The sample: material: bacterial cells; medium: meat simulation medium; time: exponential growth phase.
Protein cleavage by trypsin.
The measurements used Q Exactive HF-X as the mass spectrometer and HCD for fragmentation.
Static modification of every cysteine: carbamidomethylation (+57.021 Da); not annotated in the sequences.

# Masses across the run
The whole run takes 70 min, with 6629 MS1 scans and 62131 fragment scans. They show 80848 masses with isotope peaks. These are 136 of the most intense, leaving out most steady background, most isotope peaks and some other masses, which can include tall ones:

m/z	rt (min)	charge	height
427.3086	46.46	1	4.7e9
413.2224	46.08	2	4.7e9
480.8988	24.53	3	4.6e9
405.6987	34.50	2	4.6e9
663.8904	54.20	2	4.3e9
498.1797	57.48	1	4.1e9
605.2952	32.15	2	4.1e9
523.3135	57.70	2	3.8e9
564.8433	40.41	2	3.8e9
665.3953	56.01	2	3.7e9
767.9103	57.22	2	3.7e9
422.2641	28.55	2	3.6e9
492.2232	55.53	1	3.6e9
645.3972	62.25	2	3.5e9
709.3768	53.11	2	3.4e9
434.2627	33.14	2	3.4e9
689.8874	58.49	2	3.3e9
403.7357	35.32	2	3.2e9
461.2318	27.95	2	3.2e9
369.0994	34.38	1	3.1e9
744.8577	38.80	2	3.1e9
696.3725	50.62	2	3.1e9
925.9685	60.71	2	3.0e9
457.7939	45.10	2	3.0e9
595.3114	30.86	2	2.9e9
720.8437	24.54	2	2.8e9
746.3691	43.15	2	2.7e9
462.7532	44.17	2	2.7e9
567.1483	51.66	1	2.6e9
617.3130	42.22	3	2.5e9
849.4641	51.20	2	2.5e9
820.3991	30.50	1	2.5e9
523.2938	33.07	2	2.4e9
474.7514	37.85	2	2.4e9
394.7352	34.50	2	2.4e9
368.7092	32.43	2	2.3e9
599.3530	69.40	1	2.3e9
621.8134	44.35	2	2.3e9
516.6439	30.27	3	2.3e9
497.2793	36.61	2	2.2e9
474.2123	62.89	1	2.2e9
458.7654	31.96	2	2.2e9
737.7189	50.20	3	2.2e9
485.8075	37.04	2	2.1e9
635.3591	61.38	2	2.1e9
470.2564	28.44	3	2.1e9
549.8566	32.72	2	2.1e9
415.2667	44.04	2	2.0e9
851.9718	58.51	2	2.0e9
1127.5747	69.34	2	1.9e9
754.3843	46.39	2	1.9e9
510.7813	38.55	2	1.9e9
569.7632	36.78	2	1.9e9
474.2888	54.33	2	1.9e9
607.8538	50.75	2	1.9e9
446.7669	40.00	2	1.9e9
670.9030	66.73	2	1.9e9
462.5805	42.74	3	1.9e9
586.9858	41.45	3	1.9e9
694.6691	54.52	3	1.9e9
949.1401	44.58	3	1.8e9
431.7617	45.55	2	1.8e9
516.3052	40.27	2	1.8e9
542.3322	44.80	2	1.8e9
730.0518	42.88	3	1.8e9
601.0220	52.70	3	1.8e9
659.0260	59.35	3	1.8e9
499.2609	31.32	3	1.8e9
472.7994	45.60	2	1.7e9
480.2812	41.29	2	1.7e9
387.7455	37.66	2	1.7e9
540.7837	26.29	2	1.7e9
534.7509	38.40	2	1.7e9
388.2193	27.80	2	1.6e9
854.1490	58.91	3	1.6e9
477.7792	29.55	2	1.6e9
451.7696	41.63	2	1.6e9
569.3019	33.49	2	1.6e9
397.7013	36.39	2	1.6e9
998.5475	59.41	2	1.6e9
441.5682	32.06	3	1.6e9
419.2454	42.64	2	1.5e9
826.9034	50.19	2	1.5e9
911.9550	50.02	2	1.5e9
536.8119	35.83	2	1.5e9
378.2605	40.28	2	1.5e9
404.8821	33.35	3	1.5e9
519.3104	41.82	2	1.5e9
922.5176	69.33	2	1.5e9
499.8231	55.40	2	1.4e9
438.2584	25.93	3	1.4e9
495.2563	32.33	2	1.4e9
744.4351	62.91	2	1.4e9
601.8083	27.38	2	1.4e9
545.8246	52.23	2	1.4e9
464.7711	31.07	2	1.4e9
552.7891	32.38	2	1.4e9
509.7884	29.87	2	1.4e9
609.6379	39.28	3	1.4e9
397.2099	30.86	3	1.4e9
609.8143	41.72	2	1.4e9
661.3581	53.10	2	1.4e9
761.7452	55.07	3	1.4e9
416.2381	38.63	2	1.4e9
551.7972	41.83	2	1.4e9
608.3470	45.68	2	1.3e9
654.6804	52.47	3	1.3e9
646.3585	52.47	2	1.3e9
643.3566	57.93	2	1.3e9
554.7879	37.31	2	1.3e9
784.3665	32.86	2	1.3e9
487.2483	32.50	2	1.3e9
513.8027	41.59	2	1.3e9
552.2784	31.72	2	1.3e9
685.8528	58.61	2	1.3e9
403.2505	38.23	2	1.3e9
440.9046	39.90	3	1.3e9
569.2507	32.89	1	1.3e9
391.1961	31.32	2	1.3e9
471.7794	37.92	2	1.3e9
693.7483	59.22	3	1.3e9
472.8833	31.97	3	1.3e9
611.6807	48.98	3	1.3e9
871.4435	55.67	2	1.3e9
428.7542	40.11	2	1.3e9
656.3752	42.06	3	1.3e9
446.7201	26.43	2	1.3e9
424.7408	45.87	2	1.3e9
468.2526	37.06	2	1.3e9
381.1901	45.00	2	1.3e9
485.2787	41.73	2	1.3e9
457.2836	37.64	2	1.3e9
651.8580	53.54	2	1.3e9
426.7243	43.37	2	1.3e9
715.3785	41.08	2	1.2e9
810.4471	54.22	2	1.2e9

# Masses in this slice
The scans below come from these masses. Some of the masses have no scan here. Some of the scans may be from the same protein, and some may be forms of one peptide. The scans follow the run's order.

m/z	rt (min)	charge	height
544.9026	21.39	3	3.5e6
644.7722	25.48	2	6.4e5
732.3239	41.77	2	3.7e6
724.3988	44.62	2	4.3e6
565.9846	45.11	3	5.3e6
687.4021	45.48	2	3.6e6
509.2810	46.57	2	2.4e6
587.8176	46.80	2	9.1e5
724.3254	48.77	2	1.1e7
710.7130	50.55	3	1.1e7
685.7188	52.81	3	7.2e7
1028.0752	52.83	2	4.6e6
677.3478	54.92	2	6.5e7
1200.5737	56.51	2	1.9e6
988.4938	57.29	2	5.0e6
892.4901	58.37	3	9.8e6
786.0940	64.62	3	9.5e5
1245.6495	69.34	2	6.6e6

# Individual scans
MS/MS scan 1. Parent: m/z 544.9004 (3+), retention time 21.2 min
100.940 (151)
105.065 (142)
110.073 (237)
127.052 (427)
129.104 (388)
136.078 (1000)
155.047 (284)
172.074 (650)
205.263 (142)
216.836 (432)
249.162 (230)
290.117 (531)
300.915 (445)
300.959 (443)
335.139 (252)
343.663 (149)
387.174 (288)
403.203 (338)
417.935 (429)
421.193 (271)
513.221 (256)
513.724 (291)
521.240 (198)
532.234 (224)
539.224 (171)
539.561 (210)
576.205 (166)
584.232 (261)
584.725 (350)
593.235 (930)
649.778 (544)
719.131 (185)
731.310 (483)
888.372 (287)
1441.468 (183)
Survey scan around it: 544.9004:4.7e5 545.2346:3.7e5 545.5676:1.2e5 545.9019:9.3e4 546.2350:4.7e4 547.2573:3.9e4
Ranked matches: {"GNYICHDSHQCNK": "99%"}
Ion assignments: y(3) at 421.19, y(5)^2 at 343.66, y(6)^2 at 387.17, y(7) at 888.37, y(8)^2 at 513.22, y(9)^2 at 593.24, y(10)^2 at 649.78, y(11)^2 at 731.31, b(2) at 172.07, b(3) at 335.14, y(1)-H2O at 129.10, y(9)-H2O^2 at 584.23, y(9)-NH3^2 at 584.73, b(2)-NH3 at 155.05, p-NH3^3 at 539.22, immonium H at 110.07, immonium Y at 136.08, y(8)^2 iso1 at 513.72, p-NH3^3 iso1 at 539.56

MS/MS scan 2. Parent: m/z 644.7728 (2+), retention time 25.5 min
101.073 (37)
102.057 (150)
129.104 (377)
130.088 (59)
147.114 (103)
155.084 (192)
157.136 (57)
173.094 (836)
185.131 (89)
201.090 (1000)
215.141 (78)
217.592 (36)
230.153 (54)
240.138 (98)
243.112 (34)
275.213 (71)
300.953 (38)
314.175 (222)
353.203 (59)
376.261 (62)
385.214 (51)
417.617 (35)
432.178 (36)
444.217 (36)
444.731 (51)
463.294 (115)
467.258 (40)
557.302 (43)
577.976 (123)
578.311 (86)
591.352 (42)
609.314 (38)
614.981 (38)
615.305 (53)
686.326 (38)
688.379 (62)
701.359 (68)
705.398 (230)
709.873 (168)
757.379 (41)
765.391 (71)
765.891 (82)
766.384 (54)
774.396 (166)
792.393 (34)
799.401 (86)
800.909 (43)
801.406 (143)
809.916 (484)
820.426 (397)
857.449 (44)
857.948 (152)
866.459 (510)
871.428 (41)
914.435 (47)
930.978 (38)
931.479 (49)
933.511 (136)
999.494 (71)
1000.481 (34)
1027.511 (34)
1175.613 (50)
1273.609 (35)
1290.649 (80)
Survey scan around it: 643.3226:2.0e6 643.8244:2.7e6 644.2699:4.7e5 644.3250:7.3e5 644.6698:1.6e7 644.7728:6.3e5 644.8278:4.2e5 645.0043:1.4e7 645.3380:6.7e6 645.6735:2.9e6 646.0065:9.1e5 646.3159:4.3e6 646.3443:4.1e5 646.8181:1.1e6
Ranked matches: unidentified

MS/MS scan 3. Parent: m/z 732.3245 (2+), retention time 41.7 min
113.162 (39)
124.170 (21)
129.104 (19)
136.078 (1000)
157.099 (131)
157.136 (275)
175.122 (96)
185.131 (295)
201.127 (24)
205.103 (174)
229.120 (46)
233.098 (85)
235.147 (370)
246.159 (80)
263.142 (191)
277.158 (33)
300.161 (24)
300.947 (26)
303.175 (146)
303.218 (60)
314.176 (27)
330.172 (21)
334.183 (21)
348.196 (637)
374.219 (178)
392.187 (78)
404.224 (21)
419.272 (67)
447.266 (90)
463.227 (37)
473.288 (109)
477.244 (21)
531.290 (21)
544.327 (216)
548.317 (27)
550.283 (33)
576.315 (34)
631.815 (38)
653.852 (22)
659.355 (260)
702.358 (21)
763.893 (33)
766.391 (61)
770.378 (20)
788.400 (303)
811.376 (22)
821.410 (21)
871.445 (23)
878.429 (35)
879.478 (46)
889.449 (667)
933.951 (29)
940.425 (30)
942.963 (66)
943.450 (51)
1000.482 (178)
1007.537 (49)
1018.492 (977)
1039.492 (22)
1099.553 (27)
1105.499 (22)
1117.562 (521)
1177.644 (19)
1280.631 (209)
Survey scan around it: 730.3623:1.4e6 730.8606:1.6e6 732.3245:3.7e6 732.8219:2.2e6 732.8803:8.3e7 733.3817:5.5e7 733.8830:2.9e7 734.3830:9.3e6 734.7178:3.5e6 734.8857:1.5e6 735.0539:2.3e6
Ranked matches: {"YNM(ox)VEFQEEMK": "85%"}
Ion assignments: y(6) at 811.38, y(7) at 940.43, y(8) at 1039.49, y(1)-H2O at 129.10, immonium Y at 136.08

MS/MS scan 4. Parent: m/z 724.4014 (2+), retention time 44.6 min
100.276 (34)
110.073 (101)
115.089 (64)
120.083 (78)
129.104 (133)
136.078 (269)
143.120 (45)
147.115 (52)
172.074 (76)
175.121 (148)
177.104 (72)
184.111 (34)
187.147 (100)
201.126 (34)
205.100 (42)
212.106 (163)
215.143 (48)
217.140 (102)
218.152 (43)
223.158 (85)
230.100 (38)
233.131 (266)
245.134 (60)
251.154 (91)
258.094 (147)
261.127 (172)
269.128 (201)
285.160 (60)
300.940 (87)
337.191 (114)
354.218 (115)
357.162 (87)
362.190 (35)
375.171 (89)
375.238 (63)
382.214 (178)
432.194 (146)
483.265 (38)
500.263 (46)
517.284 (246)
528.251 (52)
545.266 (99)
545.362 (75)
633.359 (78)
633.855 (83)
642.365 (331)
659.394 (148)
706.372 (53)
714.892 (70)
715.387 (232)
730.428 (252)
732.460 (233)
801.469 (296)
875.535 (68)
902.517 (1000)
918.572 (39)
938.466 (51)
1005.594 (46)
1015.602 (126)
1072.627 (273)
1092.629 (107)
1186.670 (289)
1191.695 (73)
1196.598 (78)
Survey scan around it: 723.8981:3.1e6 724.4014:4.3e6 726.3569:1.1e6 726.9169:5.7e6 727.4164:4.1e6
Ranked matches: {"YPNGITAANGLTVR at M+1": "90%"}
Ion assignments: y(1) at 175.12, y(3) at 375.24, y(6) at 659.39, y(7) at 730.43, y(8) at 801.47, y(9) at 902.52, y(10) at 1015.60, y(11) at 1072.63, y(12) at 1186.67, y(13)^2 at 642.37, b(2) at 261.13, b(3) at 375.17, b(4) at 432.19, y(13)-H2O^2 at 633.36, y(13)-NH3^2 at 633.86, b(3)-H2O at 357.16, b(5)-NH3 at 528.25, a(2) at 233.13, p-H2O^2 at 714.89, p-NH3^2 at 715.39, int. NG at 172.07, int. PN-CO at 184.11, int. IT-CO at 187.15, int. TV at 201.13, int. PN at 212.11, int. IT at 215.14, int. PNG at 269.13, int. NGI at 285.16, int. PNGI at 382.21, int. PNGIT at 483.27, immonium Y at 136.08

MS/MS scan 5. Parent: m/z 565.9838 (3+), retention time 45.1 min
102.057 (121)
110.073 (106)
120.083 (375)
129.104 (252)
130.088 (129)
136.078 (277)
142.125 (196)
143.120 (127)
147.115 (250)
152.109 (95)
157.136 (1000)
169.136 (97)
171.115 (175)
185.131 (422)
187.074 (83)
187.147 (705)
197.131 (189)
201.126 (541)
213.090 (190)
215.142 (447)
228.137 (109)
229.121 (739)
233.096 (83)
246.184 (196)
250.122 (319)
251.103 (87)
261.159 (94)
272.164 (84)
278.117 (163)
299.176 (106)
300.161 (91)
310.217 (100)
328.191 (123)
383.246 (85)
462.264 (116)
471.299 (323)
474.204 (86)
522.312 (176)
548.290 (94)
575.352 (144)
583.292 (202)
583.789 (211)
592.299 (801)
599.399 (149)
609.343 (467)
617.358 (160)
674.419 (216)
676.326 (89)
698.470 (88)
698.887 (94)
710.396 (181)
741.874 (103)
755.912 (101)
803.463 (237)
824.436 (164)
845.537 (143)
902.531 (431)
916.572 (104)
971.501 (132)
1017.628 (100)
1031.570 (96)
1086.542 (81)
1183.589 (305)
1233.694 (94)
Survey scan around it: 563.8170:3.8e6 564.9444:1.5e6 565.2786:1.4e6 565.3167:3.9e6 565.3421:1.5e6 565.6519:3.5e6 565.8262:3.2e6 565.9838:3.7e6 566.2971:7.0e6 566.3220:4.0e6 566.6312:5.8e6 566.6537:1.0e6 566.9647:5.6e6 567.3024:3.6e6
Ranked matches: {"ALNYSETAFVKPLNK at M+1": "99%"}
Ion assignments: y(1) at 147.12, y(2) at 261.16, y(4) at 471.30, y(5) at 599.40, y(6) at 698.47, y(7) at 845.54, y(8) at 916.57, y(9) at 1017.63, y(11) at 1233.69, y(11)^2 at 617.36, y(12)^2 at 698.89, y(13)^2 at 755.91, b(2) at 185.13, b(3) at 299.18, y(1)-H2O at 129.10, y(1)-NH3 at 130.09, a(2) at 157.14, immonium E at 102.06, immonium F at 120.08, immonium Y at 136.08

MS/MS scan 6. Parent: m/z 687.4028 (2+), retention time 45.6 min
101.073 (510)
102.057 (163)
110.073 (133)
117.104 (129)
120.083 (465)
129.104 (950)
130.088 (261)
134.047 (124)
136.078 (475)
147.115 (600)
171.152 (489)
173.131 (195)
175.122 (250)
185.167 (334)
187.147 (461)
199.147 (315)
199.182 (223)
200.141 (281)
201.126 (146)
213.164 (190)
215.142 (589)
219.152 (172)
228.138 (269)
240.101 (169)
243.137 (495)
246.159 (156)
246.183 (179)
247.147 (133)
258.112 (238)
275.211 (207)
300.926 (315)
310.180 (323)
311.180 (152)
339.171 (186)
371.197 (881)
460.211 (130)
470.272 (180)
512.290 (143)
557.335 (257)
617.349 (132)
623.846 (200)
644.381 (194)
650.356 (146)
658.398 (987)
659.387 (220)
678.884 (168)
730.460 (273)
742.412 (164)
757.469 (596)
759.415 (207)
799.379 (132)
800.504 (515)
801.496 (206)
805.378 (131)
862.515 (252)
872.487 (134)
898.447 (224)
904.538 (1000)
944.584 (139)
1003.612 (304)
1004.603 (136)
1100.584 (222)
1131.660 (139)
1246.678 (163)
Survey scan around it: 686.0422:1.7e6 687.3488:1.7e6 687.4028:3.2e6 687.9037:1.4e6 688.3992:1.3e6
Ranked matches: {"IEQVFVGGQAVVK": "99%"}
Ion assignments: y(1) at 147.12, y(2) at 246.18, y(7) at 658.40, y(8) at 757.47, y(9) at 904.54, y(10) at 1003.61, y(11) at 1131.66, b(2) at 243.14, b(3) at 371.20, b(4) at 470.27, y(1)-H2O at 129.10, y(1)-NH3 at 130.09, a(2) at 215.14, p-NH3^2 at 678.88, immonium Q at 101.07, immonium E at 102.06, immonium F at 120.08

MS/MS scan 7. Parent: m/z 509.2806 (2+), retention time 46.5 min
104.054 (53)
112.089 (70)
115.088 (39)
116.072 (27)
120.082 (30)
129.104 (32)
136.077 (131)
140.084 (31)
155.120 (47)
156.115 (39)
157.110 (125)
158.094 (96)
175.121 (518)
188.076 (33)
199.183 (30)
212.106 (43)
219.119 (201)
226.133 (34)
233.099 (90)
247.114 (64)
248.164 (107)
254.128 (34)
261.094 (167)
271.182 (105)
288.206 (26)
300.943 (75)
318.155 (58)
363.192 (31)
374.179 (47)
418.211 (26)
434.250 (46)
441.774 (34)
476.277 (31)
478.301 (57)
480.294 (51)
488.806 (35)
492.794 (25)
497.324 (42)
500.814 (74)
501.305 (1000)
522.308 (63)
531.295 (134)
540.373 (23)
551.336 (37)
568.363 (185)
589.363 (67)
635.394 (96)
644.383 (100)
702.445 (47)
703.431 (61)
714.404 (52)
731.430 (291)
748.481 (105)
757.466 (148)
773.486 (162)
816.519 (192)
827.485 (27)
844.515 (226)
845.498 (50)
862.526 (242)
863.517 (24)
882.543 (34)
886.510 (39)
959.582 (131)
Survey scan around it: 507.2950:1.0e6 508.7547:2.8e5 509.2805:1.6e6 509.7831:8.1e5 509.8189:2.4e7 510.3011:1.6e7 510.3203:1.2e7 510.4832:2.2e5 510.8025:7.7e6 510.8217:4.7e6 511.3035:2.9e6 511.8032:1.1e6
Ranked matches: {"MELILNER": "99%"}
Ion assignments: y(1) at 175.12, y(3) at 418.21, y(4) at 531.30, y(5) at 644.38, y(6) at 757.47, y(7) at 886.51, b(2) at 261.09, b(3) at 374.18, y(1)-H2O at 157.11, y(1)-NH3 at 158.09, a(2) at 233.10, immonium M at 104.05, immonium R-NH3 at 112.09
Probable co-eluting peptide: RNLLAYLR (2+, m/z 509.82): y(2) at 288.21, b(4) at 497.32, y(4) at 522.31, b(5) at 568.36, y(5) at 635.39, b(6) at 731.43, y(6) at 748.48, b(7) at 844.52, y(7) at 862.53

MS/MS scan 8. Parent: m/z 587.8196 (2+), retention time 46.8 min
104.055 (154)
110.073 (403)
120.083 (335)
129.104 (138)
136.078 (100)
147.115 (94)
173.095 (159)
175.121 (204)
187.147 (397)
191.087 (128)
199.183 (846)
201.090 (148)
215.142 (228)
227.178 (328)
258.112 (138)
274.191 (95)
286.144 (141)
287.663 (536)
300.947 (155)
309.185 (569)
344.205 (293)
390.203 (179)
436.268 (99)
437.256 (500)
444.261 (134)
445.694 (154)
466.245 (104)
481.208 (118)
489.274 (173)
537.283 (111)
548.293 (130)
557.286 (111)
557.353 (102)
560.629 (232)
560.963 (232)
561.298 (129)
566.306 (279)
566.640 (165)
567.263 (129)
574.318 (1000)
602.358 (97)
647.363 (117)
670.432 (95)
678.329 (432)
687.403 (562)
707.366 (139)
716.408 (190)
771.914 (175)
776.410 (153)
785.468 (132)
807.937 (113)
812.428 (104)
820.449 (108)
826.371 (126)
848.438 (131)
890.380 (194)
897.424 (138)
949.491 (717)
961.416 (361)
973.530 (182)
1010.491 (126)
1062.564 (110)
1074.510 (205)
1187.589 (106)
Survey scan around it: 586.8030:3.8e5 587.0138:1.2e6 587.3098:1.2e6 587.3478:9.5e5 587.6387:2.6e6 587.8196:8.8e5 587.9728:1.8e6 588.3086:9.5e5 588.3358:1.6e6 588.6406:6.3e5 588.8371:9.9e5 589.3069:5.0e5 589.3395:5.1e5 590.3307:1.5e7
Ranked matches: {"LDGLEVAAQMK": "90%"}
Ion assignments: y(1) at 147.12, y(5) at 548.29, y(6) at 647.36, y(7) at 776.41, b(3) at 286.14, y(1)-H2O at 129.10, immonium M at 104.06
Probable co-eluting peptide: M(ox)AGDRLDDAIIHYVR (3+, m/z 587.64): y(1) at 175.12, y(2) at 274.19, y(3) at 437.26, y(4) at 574.32, y(5) at 687.40, b(8) at 890.38, b(9) at 961.42, b(10) at 1074.51, b(11) at 1187.59

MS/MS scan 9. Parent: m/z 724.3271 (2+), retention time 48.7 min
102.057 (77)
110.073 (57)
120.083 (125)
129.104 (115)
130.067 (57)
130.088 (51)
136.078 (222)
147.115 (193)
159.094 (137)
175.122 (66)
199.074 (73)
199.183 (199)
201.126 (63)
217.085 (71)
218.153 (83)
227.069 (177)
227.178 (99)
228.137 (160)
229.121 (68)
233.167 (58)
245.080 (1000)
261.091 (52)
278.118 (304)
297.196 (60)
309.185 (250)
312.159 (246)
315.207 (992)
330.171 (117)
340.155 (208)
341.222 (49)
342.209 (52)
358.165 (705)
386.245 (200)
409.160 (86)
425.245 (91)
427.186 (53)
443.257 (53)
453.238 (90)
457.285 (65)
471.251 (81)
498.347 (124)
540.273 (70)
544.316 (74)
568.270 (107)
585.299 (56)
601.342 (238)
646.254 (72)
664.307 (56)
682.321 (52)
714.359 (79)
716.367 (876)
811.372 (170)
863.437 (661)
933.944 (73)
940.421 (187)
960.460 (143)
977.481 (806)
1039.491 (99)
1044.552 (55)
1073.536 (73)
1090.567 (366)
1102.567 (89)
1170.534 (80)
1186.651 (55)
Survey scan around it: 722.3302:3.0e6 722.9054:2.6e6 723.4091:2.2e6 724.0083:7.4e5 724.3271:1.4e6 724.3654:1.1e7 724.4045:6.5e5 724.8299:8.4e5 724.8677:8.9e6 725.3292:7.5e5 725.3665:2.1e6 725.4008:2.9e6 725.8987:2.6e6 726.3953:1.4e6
Compared with scan 3, the neutral mass is about 15.99 Da lighter. Shared peaks include that scan's y(6), y(7) and y(8).
Ranked matches: {"YNMVEFQEEMK": "90%"}
Ion assignments: y(1) at 147.12, y(5) at 664.31, y(6) at 811.37, y(7) at 940.42, y(8) at 1039.49, y(9) at 1170.53, b(2) at 278.12, b(3) at 409.16, y(1)-H2O at 129.10, y(1)-NH3 at 130.09, b(2)-NH3 at 261.09, immonium E at 102.06, immonium F at 120.08, immonium Y at 136.08

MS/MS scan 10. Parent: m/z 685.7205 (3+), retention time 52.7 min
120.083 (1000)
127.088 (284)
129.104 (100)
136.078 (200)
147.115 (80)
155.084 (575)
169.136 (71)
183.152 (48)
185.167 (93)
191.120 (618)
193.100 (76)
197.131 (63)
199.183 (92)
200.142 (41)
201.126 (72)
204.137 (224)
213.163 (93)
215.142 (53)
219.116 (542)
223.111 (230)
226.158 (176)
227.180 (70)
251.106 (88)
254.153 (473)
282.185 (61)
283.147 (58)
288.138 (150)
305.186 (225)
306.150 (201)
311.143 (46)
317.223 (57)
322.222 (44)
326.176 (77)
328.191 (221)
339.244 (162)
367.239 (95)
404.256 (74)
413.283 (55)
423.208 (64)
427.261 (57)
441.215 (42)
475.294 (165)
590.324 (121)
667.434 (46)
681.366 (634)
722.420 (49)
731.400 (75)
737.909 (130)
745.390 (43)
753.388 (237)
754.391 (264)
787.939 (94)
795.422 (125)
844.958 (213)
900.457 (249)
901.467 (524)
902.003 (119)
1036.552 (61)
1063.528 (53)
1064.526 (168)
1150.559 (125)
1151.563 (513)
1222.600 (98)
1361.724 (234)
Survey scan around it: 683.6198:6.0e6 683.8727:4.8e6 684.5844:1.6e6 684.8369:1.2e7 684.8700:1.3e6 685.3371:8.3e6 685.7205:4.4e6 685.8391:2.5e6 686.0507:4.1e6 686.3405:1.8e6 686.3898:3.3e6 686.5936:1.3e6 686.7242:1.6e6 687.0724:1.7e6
Ranked matches: {"GPVIVDIPIDYKDNQALGK": "99%"}
Ion assignments: y(1) at 147.12, y(2) at 204.14, y(3) at 317.22, y(7) at 745.39, y(9) at 1036.55, y(12) at 1361.72, y(12)^2 at 681.37, y(13)^2 at 737.91, y(14)^2 at 795.42, y(15)^2 at 844.96, b(2) at 155.08, b(3) at 254.15, b(4) at 367.24, y(1)-H2O at 129.10, a(2) at 127.09, a(3) at 226.16, a(4) at 339.24, int. DIP at 326.18, int. IVD at 328.19, int. VIVD at 427.26, immonium Y at 136.08

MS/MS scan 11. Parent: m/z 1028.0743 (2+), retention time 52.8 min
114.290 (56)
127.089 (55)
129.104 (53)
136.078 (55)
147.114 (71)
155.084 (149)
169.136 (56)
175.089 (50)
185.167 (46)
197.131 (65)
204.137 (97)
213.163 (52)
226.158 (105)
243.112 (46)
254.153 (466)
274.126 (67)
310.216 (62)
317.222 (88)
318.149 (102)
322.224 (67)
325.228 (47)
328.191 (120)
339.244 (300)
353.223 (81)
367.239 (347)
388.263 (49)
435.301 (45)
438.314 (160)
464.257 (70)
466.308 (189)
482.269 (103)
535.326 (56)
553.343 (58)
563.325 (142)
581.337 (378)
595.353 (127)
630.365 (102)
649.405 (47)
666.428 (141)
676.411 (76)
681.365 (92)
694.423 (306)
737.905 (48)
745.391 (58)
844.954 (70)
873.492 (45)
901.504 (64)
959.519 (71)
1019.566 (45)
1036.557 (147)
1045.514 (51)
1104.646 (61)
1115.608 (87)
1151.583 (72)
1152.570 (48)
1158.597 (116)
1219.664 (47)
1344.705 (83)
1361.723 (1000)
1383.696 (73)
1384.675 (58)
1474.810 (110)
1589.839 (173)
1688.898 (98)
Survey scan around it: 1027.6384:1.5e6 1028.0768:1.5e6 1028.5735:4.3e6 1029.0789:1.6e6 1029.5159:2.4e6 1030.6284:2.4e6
The same neutral mass as scan 10, at another charge and at about the same time. Shared peaks include scan 10's y(2), y(3), y(7), y(9), y(12), y(12)^2, y(13)^2 and y(15)^2.
Ranked matches: {"GPVIVDIPIDYKDNQALGK": "99%"}
Ion assignments: y(1) at 147.11, y(2) at 204.14, y(3) at 317.22, y(4) at 388.26, y(6) at 630.37, y(7) at 745.39, y(8) at 873.49, y(9) at 1036.56, y(10) at 1151.58, y(12) at 1361.72, y(12)^2 at 681.37, y(13) at 1474.81, y(13)^2 at 737.91, y(14) at 1589.84, y(15) at 1688.90, y(15)^2 at 844.95, y(16)^2 at 901.50, b(2) at 155.08, b(3) at 254.15, b(4) at 367.24, b(5) at 466.31, b(6) at 581.34, b(7) at 694.42, y(1)-H2O at 129.10, y(12)-NH3 at 1344.71, b(6)-H2O at 563.33, b(7)-H2O at 676.41, a(2) at 127.09, a(3) at 226.16, a(4) at 339.24, a(5) at 438.31, a(6) at 553.34, a(7) at 666.43, p-NH3^2 at 1019.57, int. PV-CO at 169.14, int. VI-CO at 185.17, int. PV at 197.13, int. VI at 213.16, int. NQ at 243.11, int. PVI at 310.22, int. IVD at 328.19, immonium Y at 136.08

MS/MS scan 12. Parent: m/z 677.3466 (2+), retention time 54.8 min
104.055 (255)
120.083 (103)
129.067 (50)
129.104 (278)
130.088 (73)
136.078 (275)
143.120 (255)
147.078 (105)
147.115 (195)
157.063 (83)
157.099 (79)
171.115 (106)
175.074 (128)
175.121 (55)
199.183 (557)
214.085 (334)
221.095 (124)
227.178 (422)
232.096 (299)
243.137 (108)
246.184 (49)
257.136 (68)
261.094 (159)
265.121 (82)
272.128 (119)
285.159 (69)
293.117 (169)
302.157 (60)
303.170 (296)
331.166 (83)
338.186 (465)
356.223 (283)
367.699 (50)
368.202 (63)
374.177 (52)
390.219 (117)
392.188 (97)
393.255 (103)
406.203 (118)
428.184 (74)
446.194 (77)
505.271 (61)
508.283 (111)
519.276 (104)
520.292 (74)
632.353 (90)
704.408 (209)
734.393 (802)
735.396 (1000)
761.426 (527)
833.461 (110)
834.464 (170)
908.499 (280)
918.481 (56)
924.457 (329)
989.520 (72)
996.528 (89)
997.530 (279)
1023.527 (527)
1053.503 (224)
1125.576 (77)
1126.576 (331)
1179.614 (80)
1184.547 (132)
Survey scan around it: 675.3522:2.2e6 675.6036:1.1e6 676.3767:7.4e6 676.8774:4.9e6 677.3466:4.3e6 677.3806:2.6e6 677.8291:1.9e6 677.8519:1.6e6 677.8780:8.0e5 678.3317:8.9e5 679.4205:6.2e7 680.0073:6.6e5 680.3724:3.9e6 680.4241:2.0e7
Ranked matches: {"SSGVDFGPVDFVK": "99%"}
Ion assignments: y(1) at 147.12, y(2) at 246.18, y(3) at 393.26, y(4) at 508.28, y(6) at 704.41, y(7) at 761.43, y(8) at 908.50, y(9) at 1023.53, y(11) at 1179.61, b(2) at 175.07, b(3) at 232.10, b(4) at 331.17, b(5) at 446.19, y(1)-H2O at 129.10, y(1)-NH3 at 130.09, b(2)-H2O at 157.06, b(3)-H2O at 214.09, b(5)-H2O at 428.18, a(2) at 147.08, a(4) at 303.17, int. GVD at 272.13, immonium F at 120.08
Probable co-eluting peptide: LLEYVPLADYR (2+, m/z 676.38): y(1) at 175.12, b(2) at 227.18, y(2) at 338.19, b(3) at 356.22, y(6) at 734.39, y(7) at 833.46, y(8) at 996.53, y(9) at 1125.58

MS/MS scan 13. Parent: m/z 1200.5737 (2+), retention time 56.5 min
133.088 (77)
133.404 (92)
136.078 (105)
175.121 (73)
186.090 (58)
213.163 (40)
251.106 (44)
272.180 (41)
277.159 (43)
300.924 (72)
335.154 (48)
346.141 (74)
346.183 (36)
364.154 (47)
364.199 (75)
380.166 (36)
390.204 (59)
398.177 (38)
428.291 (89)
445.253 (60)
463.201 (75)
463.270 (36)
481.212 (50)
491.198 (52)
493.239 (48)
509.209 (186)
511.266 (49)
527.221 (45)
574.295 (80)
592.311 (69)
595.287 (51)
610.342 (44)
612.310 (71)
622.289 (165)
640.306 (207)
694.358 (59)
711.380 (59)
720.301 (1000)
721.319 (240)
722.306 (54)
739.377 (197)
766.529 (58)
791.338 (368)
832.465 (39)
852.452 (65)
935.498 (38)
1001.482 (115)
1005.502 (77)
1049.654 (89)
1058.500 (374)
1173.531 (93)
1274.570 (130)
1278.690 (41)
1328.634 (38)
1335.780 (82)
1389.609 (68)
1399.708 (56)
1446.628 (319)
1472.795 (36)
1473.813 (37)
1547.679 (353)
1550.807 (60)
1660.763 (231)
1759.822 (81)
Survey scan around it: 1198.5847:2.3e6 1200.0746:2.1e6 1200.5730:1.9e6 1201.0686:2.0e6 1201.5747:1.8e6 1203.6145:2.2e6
Ranked matches: {"EFSYLVITGDTDGPIAPCGACR at M+1": "99%"}
Ion assignments: y(1) at 175.12, y(2) at 335.15, y(6) at 720.30, y(7) at 791.34, y(9) at 1001.48, y(10) at 1058.50, y(11) at 1173.53, y(12) at 1274.57, y(13) at 1389.61, y(14) at 1446.63, y(15) at 1547.68, y(16) at 1660.76, y(17) at 1759.82, b(3) at 364.15, b(4) at 527.22, b(5) at 640.31, b(6) at 739.38, b(3)-H2O at 346.14, b(4)-H2O at 509.21, b(5)-H2O at 622.29, b(8)-H2O at 935.50, a(5) at 612.31, a(6) at 711.38, int. LV at 213.16, int. SY at 251.11, int. YL at 277.16, int. FSY-H2O at 380.17, int. FSY at 398.18, immonium Y at 136.08

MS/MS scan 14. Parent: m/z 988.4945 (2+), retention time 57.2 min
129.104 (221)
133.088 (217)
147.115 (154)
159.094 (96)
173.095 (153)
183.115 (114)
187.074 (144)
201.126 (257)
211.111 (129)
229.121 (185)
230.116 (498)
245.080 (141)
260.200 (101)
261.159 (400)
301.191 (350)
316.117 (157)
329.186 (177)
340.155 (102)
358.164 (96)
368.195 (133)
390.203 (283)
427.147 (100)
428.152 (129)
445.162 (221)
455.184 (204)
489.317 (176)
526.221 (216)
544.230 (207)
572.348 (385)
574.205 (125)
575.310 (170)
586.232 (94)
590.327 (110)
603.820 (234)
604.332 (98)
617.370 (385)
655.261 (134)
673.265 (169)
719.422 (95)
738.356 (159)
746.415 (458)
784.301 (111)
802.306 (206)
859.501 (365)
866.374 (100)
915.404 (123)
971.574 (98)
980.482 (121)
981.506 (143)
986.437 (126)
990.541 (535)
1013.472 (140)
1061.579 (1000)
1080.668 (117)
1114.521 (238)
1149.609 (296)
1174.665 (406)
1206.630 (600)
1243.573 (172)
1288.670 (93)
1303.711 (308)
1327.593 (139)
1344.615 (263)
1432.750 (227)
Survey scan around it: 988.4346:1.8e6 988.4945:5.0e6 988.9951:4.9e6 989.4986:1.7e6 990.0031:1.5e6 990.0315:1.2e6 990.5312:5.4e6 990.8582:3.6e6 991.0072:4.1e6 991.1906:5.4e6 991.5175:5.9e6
Ranked matches: {"EVEDAEEIAMIEGATQLK": "99%"}
Ion assignments: y(1) at 147.12, y(2) at 260.20, y(6) at 617.37, y(7) at 746.42, y(8) at 859.50, y(9) at 990.54, y(10) at 1061.58, y(11) at 1174.67, y(12) at 1303.71, y(13) at 1432.75, b(2) at 229.12, b(3) at 358.16, b(5) at 544.23, b(8) at 915.40, b(9) at 986.44, y(1)-H2O at 129.10, b(2)-H2O at 211.11, b(3)-H2O at 340.16, b(4)-H2O at 455.18, b(5)-H2O at 526.22, b(6)-H2O at 655.26, b(7)-H2O at 784.30, a(2) at 201.13, int. AT at 173.10, int. DA at 187.07, int. TQ at 230.12, int. ED at 245.08, int. EDA at 316.12, int. EDAE at 445.16

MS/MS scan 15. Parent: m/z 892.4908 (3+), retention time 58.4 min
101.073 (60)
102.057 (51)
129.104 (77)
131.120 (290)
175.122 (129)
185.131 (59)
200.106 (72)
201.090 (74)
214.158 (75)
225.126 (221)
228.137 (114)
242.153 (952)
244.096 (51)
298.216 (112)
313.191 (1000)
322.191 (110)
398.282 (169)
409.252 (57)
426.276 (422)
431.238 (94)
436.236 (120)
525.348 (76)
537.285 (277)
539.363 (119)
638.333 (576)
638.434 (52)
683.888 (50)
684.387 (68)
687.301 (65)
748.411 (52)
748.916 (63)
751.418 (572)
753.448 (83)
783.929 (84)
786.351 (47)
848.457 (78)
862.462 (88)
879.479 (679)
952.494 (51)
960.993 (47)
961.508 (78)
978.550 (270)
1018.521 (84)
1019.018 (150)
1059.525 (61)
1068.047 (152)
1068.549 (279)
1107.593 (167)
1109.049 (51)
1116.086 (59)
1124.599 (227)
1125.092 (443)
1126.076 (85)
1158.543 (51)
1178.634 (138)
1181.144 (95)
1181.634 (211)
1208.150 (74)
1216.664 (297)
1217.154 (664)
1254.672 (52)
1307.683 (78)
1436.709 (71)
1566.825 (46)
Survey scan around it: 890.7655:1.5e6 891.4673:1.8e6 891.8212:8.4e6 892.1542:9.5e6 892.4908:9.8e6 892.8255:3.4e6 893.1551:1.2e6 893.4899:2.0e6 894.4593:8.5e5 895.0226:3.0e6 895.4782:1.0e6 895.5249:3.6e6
Ranked matches: {"IQAIIVDQLDKEEAEVQLTTNFR at M+2": "99%"}
Ion assignments: y(1) at 175.12, y(2) at 322.19, y(3) at 436.24, y(4) at 537.29, y(5) at 638.33, y(6) at 751.42, y(7) at 879.48, y(8) at 978.55, y(9) at 1107.59, y(10) at 1178.63, y(11) at 1307.68, y(12) at 1436.71, y(16)^2 at 960.99, y(17)^2 at 1018.52, y(18)^2 at 1068.05, y(19)^2 at 1124.60, y(20)^2 at 1181.14, y(21)^2 at 1216.66, b(2) at 242.15, b(3) at 313.19, b(4) at 426.28, b(5) at 539.36, b(6) at 638.43, b(12)^2 at 683.89, b(13)^2 at 748.41, b(14)^2 at 783.93, b(15)^2 at 848.46, y(7)-NH3 at 862.46, y(7)-H2O^2 at 431.24, y(8)-NH3 at 961.51, y(16)-NH3^2 at 952.49, y(18)-NH3^2 at 1059.53, y(19)-NH3^2 at 1116.09, y(21)-NH3^2 at 1208.15, b(2)-NH3 at 225.13, b(4)-NH3 at 409.25, a(2) at 214.16, a(4) at 398.28, int. AI at 185.13, int. QA at 200.11, int. EA at 201.09, int. VQ at 228.14, int. DQ at 244.10, int. AII at 298.22, immonium Q at 101.07, immonium E at 102.06, b(12)^2 iso1 at 684.39, b(13)^2 iso1 at 748.92, y(17)^2 iso1 at 1019.02, y(18)^2 iso1 at 1068.55, y(19)^2 iso1 at 1125.09

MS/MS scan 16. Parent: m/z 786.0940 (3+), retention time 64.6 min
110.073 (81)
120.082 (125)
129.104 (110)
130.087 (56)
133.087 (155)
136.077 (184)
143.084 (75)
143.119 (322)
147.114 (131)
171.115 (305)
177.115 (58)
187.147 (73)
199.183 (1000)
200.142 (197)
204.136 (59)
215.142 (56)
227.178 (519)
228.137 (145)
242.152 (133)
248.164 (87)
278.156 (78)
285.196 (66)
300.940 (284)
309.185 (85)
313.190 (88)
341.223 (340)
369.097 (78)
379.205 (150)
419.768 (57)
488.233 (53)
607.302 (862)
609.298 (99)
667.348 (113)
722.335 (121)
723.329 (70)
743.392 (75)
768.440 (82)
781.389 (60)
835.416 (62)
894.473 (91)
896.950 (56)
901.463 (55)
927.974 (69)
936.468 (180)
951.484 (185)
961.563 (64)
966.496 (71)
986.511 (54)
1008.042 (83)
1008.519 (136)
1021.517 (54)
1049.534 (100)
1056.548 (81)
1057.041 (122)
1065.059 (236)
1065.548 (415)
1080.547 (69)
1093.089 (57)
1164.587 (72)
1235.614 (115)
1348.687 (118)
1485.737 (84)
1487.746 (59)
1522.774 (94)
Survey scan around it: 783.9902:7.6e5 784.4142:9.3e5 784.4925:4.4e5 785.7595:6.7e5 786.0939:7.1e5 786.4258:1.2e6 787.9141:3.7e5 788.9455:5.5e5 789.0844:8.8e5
Ranked matches: {"LLNLTDSIHLADLTIDPMTMK at M+1": "99%"}
Ion assignments: y(1) at 147.11, y(2) at 278.16, y(3) at 379.21, y(5) at 607.30, y(6) at 722.34, y(7) at 835.42, y(8) at 936.47, y(10) at 1164.59, y(11) at 1235.61, y(12) at 1348.69, y(13)^2 at 743.39, y(17)^2 at 951.48, y(19)^2 at 1065.06, b(2) at 227.18, b(3) at 341.22, y(1)-H2O at 129.10, y(1)-NH3 at 130.09, y(11)-H2O^2 at 609.30, y(19)-NH3^2 at 1056.55, a(2) at 199.18, int. LT-CO at 187.15, int. LN-CO at 200.14, int. LT at 215.14, int. LN at 228.14, immonium H at 110.07, y(19)-NH3^2 iso1 at 1057.04

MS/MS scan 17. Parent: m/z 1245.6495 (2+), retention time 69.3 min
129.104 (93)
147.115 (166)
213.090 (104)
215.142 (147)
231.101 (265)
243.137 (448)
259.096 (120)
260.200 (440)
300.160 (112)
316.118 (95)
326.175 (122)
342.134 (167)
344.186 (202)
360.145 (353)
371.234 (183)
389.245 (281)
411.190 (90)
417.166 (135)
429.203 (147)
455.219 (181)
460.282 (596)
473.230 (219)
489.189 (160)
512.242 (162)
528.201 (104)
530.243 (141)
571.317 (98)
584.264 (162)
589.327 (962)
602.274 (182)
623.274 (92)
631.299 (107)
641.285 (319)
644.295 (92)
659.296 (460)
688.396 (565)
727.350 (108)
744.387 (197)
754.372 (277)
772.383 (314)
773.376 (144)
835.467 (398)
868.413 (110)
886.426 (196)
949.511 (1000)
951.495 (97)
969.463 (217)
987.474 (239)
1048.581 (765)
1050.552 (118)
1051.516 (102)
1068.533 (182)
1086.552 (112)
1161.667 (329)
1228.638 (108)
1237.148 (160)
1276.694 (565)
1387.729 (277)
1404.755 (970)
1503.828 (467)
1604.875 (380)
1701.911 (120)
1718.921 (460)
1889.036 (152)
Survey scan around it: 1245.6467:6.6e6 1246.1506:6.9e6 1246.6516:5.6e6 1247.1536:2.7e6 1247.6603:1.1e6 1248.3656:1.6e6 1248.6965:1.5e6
Ranked matches: {"IETEEGLNTVQDIVNFVEAELK": "99%"}
Ion assignments: y(1) at 147.12, y(2) at 260.20, y(3) at 389.25, y(4) at 460.28, y(5) at 589.33, y(6) at 688.40, y(7) at 835.47, y(8) at 949.51, y(9) at 1048.58, y(10) at 1161.67, y(11) at 1276.69, y(12) at 1404.76, y(13) at 1503.83, y(14) at 1604.88, y(15) at 1718.92, y(17) at 1889.04, b(2) at 243.14, b(3) at 344.19, b(4) at 473.23, b(5) at 602.27, b(6) at 659.30, b(7) at 772.38, b(8) at 886.43, b(9) at 987.47, b(10) at 1086.55, y(1)-H2O at 129.10, y(3)-H2O at 371.23, y(5)-H2O at 571.32, y(12)-NH3 at 1387.73, b(3)-H2O at 326.18, b(4)-H2O at 455.22, b(5)-H2O at 584.26, b(6)-H2O at 641.29, b(7)-H2O at 754.37, b(8)-H2O at 868.41, b(9)-H2O at 969.46, b(10)-H2O at 1068.53, a(2) at 215.14, a(6) at 631.30, a(7) at 744.39, p-NH3^2 at 1237.15, int. ET-H2O at 213.09, int. ET at 231.10, int. EE at 259.10, int. EGL at 300.16, int. EEG at 316.12, int. ETE-H2O at 342.13, int. ETE at 360.15, int. TEEG at 417.17, int. EEGL at 429.20, int. ETEE at 489.19

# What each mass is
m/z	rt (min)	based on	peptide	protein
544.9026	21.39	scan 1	GNYICHDSHQCNK	Elongation factor G-binding protein (A0AAW9JWP8)
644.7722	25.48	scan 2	unknown	-
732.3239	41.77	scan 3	YNM(ox)VEFQEEMK	alsS
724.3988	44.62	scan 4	YPNGITAANGLTVR at M+1	ftsE
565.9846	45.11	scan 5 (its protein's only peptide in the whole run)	ALNYSETAFVKPLNK at M+1	PhzF family phenazine biosynthesis protein (A0AAW9KA16) (rests on one peptide)
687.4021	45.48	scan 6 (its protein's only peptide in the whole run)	IEQVFVGGQAVVK	PhzF family phenazine biosynthesis protein (A0AAW9KA16) (rests on one peptide)
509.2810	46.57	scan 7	MELILNER	UPF0298 protein RAK27_16820 (A0AAW9KDV8)
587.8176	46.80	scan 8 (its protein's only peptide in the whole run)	LDGLEVAAQMK	Response regulator transcription factor (A0AAW9K388) (rests on one peptide)
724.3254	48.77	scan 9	YNMVEFQEEMK	alsS
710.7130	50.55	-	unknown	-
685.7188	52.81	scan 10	GPVIVDIPIDYKDNQALGK	alsS
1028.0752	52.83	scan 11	GPVIVDIPIDYKDNQALGK	alsS
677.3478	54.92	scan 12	SSGVDFGPVDFVK	alsS
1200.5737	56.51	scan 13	EFSYLVITGDTDGPIAPCGACR at M+1	Cytidine deaminase (A0AAW9JZB8)
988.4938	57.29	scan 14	EVEDAEEIAMIEGATQLK	UPF0298 protein RAK27_16820 (A0AAW9KDV8)
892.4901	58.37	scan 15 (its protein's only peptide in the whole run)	IQAIIVDQLDKEEAEVQLTTNFR at M+2	acpP (rests on one peptide)
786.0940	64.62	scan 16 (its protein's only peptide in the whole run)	LLNLTDSIHLADLTIDPMTMK at M+1	Response regulator transcription factor (A0AAW9K388) (rests on one peptide)
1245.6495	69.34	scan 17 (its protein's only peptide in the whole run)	IETEEGLNTVQDIVNFVEAELK	acpP (rests on one peptide)

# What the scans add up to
- Scans 3, 9, 10, 11 and 12: 3 peptides of Acetolactate synthase AlsS (alsS, A0AAW9KDF4). These scans cover residues 472-482, 486-498 and 528-546 of its 554 residues.
- Scans 5 and 6: 2 peptides of PhzF family phenazine biosynthesis protein (RAK27_14835, A0AAW9KA16). These scans cover residues 42-56 and 271-283 of its 289 residues.
- Scans 7 and 14: 2 peptides of UPF0298 protein RAK27_16820 (RAK27_16820, A0AAW9KDV8). These scans cover residues 1-8 and 89-106 of its 111 residues.
- Scans 8 and 16: 2 peptides of Response regulator transcription factor (RAK27_11045, A0AAW9K388). These scans cover residues 57-67 and 114-134 of its 212 residues.
- Scans 15 and 17: 2 peptides of Acyl carrier protein (acpP, A0AAW9JRT9). These scans cover residues 6-28 and 53-74 of its 76 residues.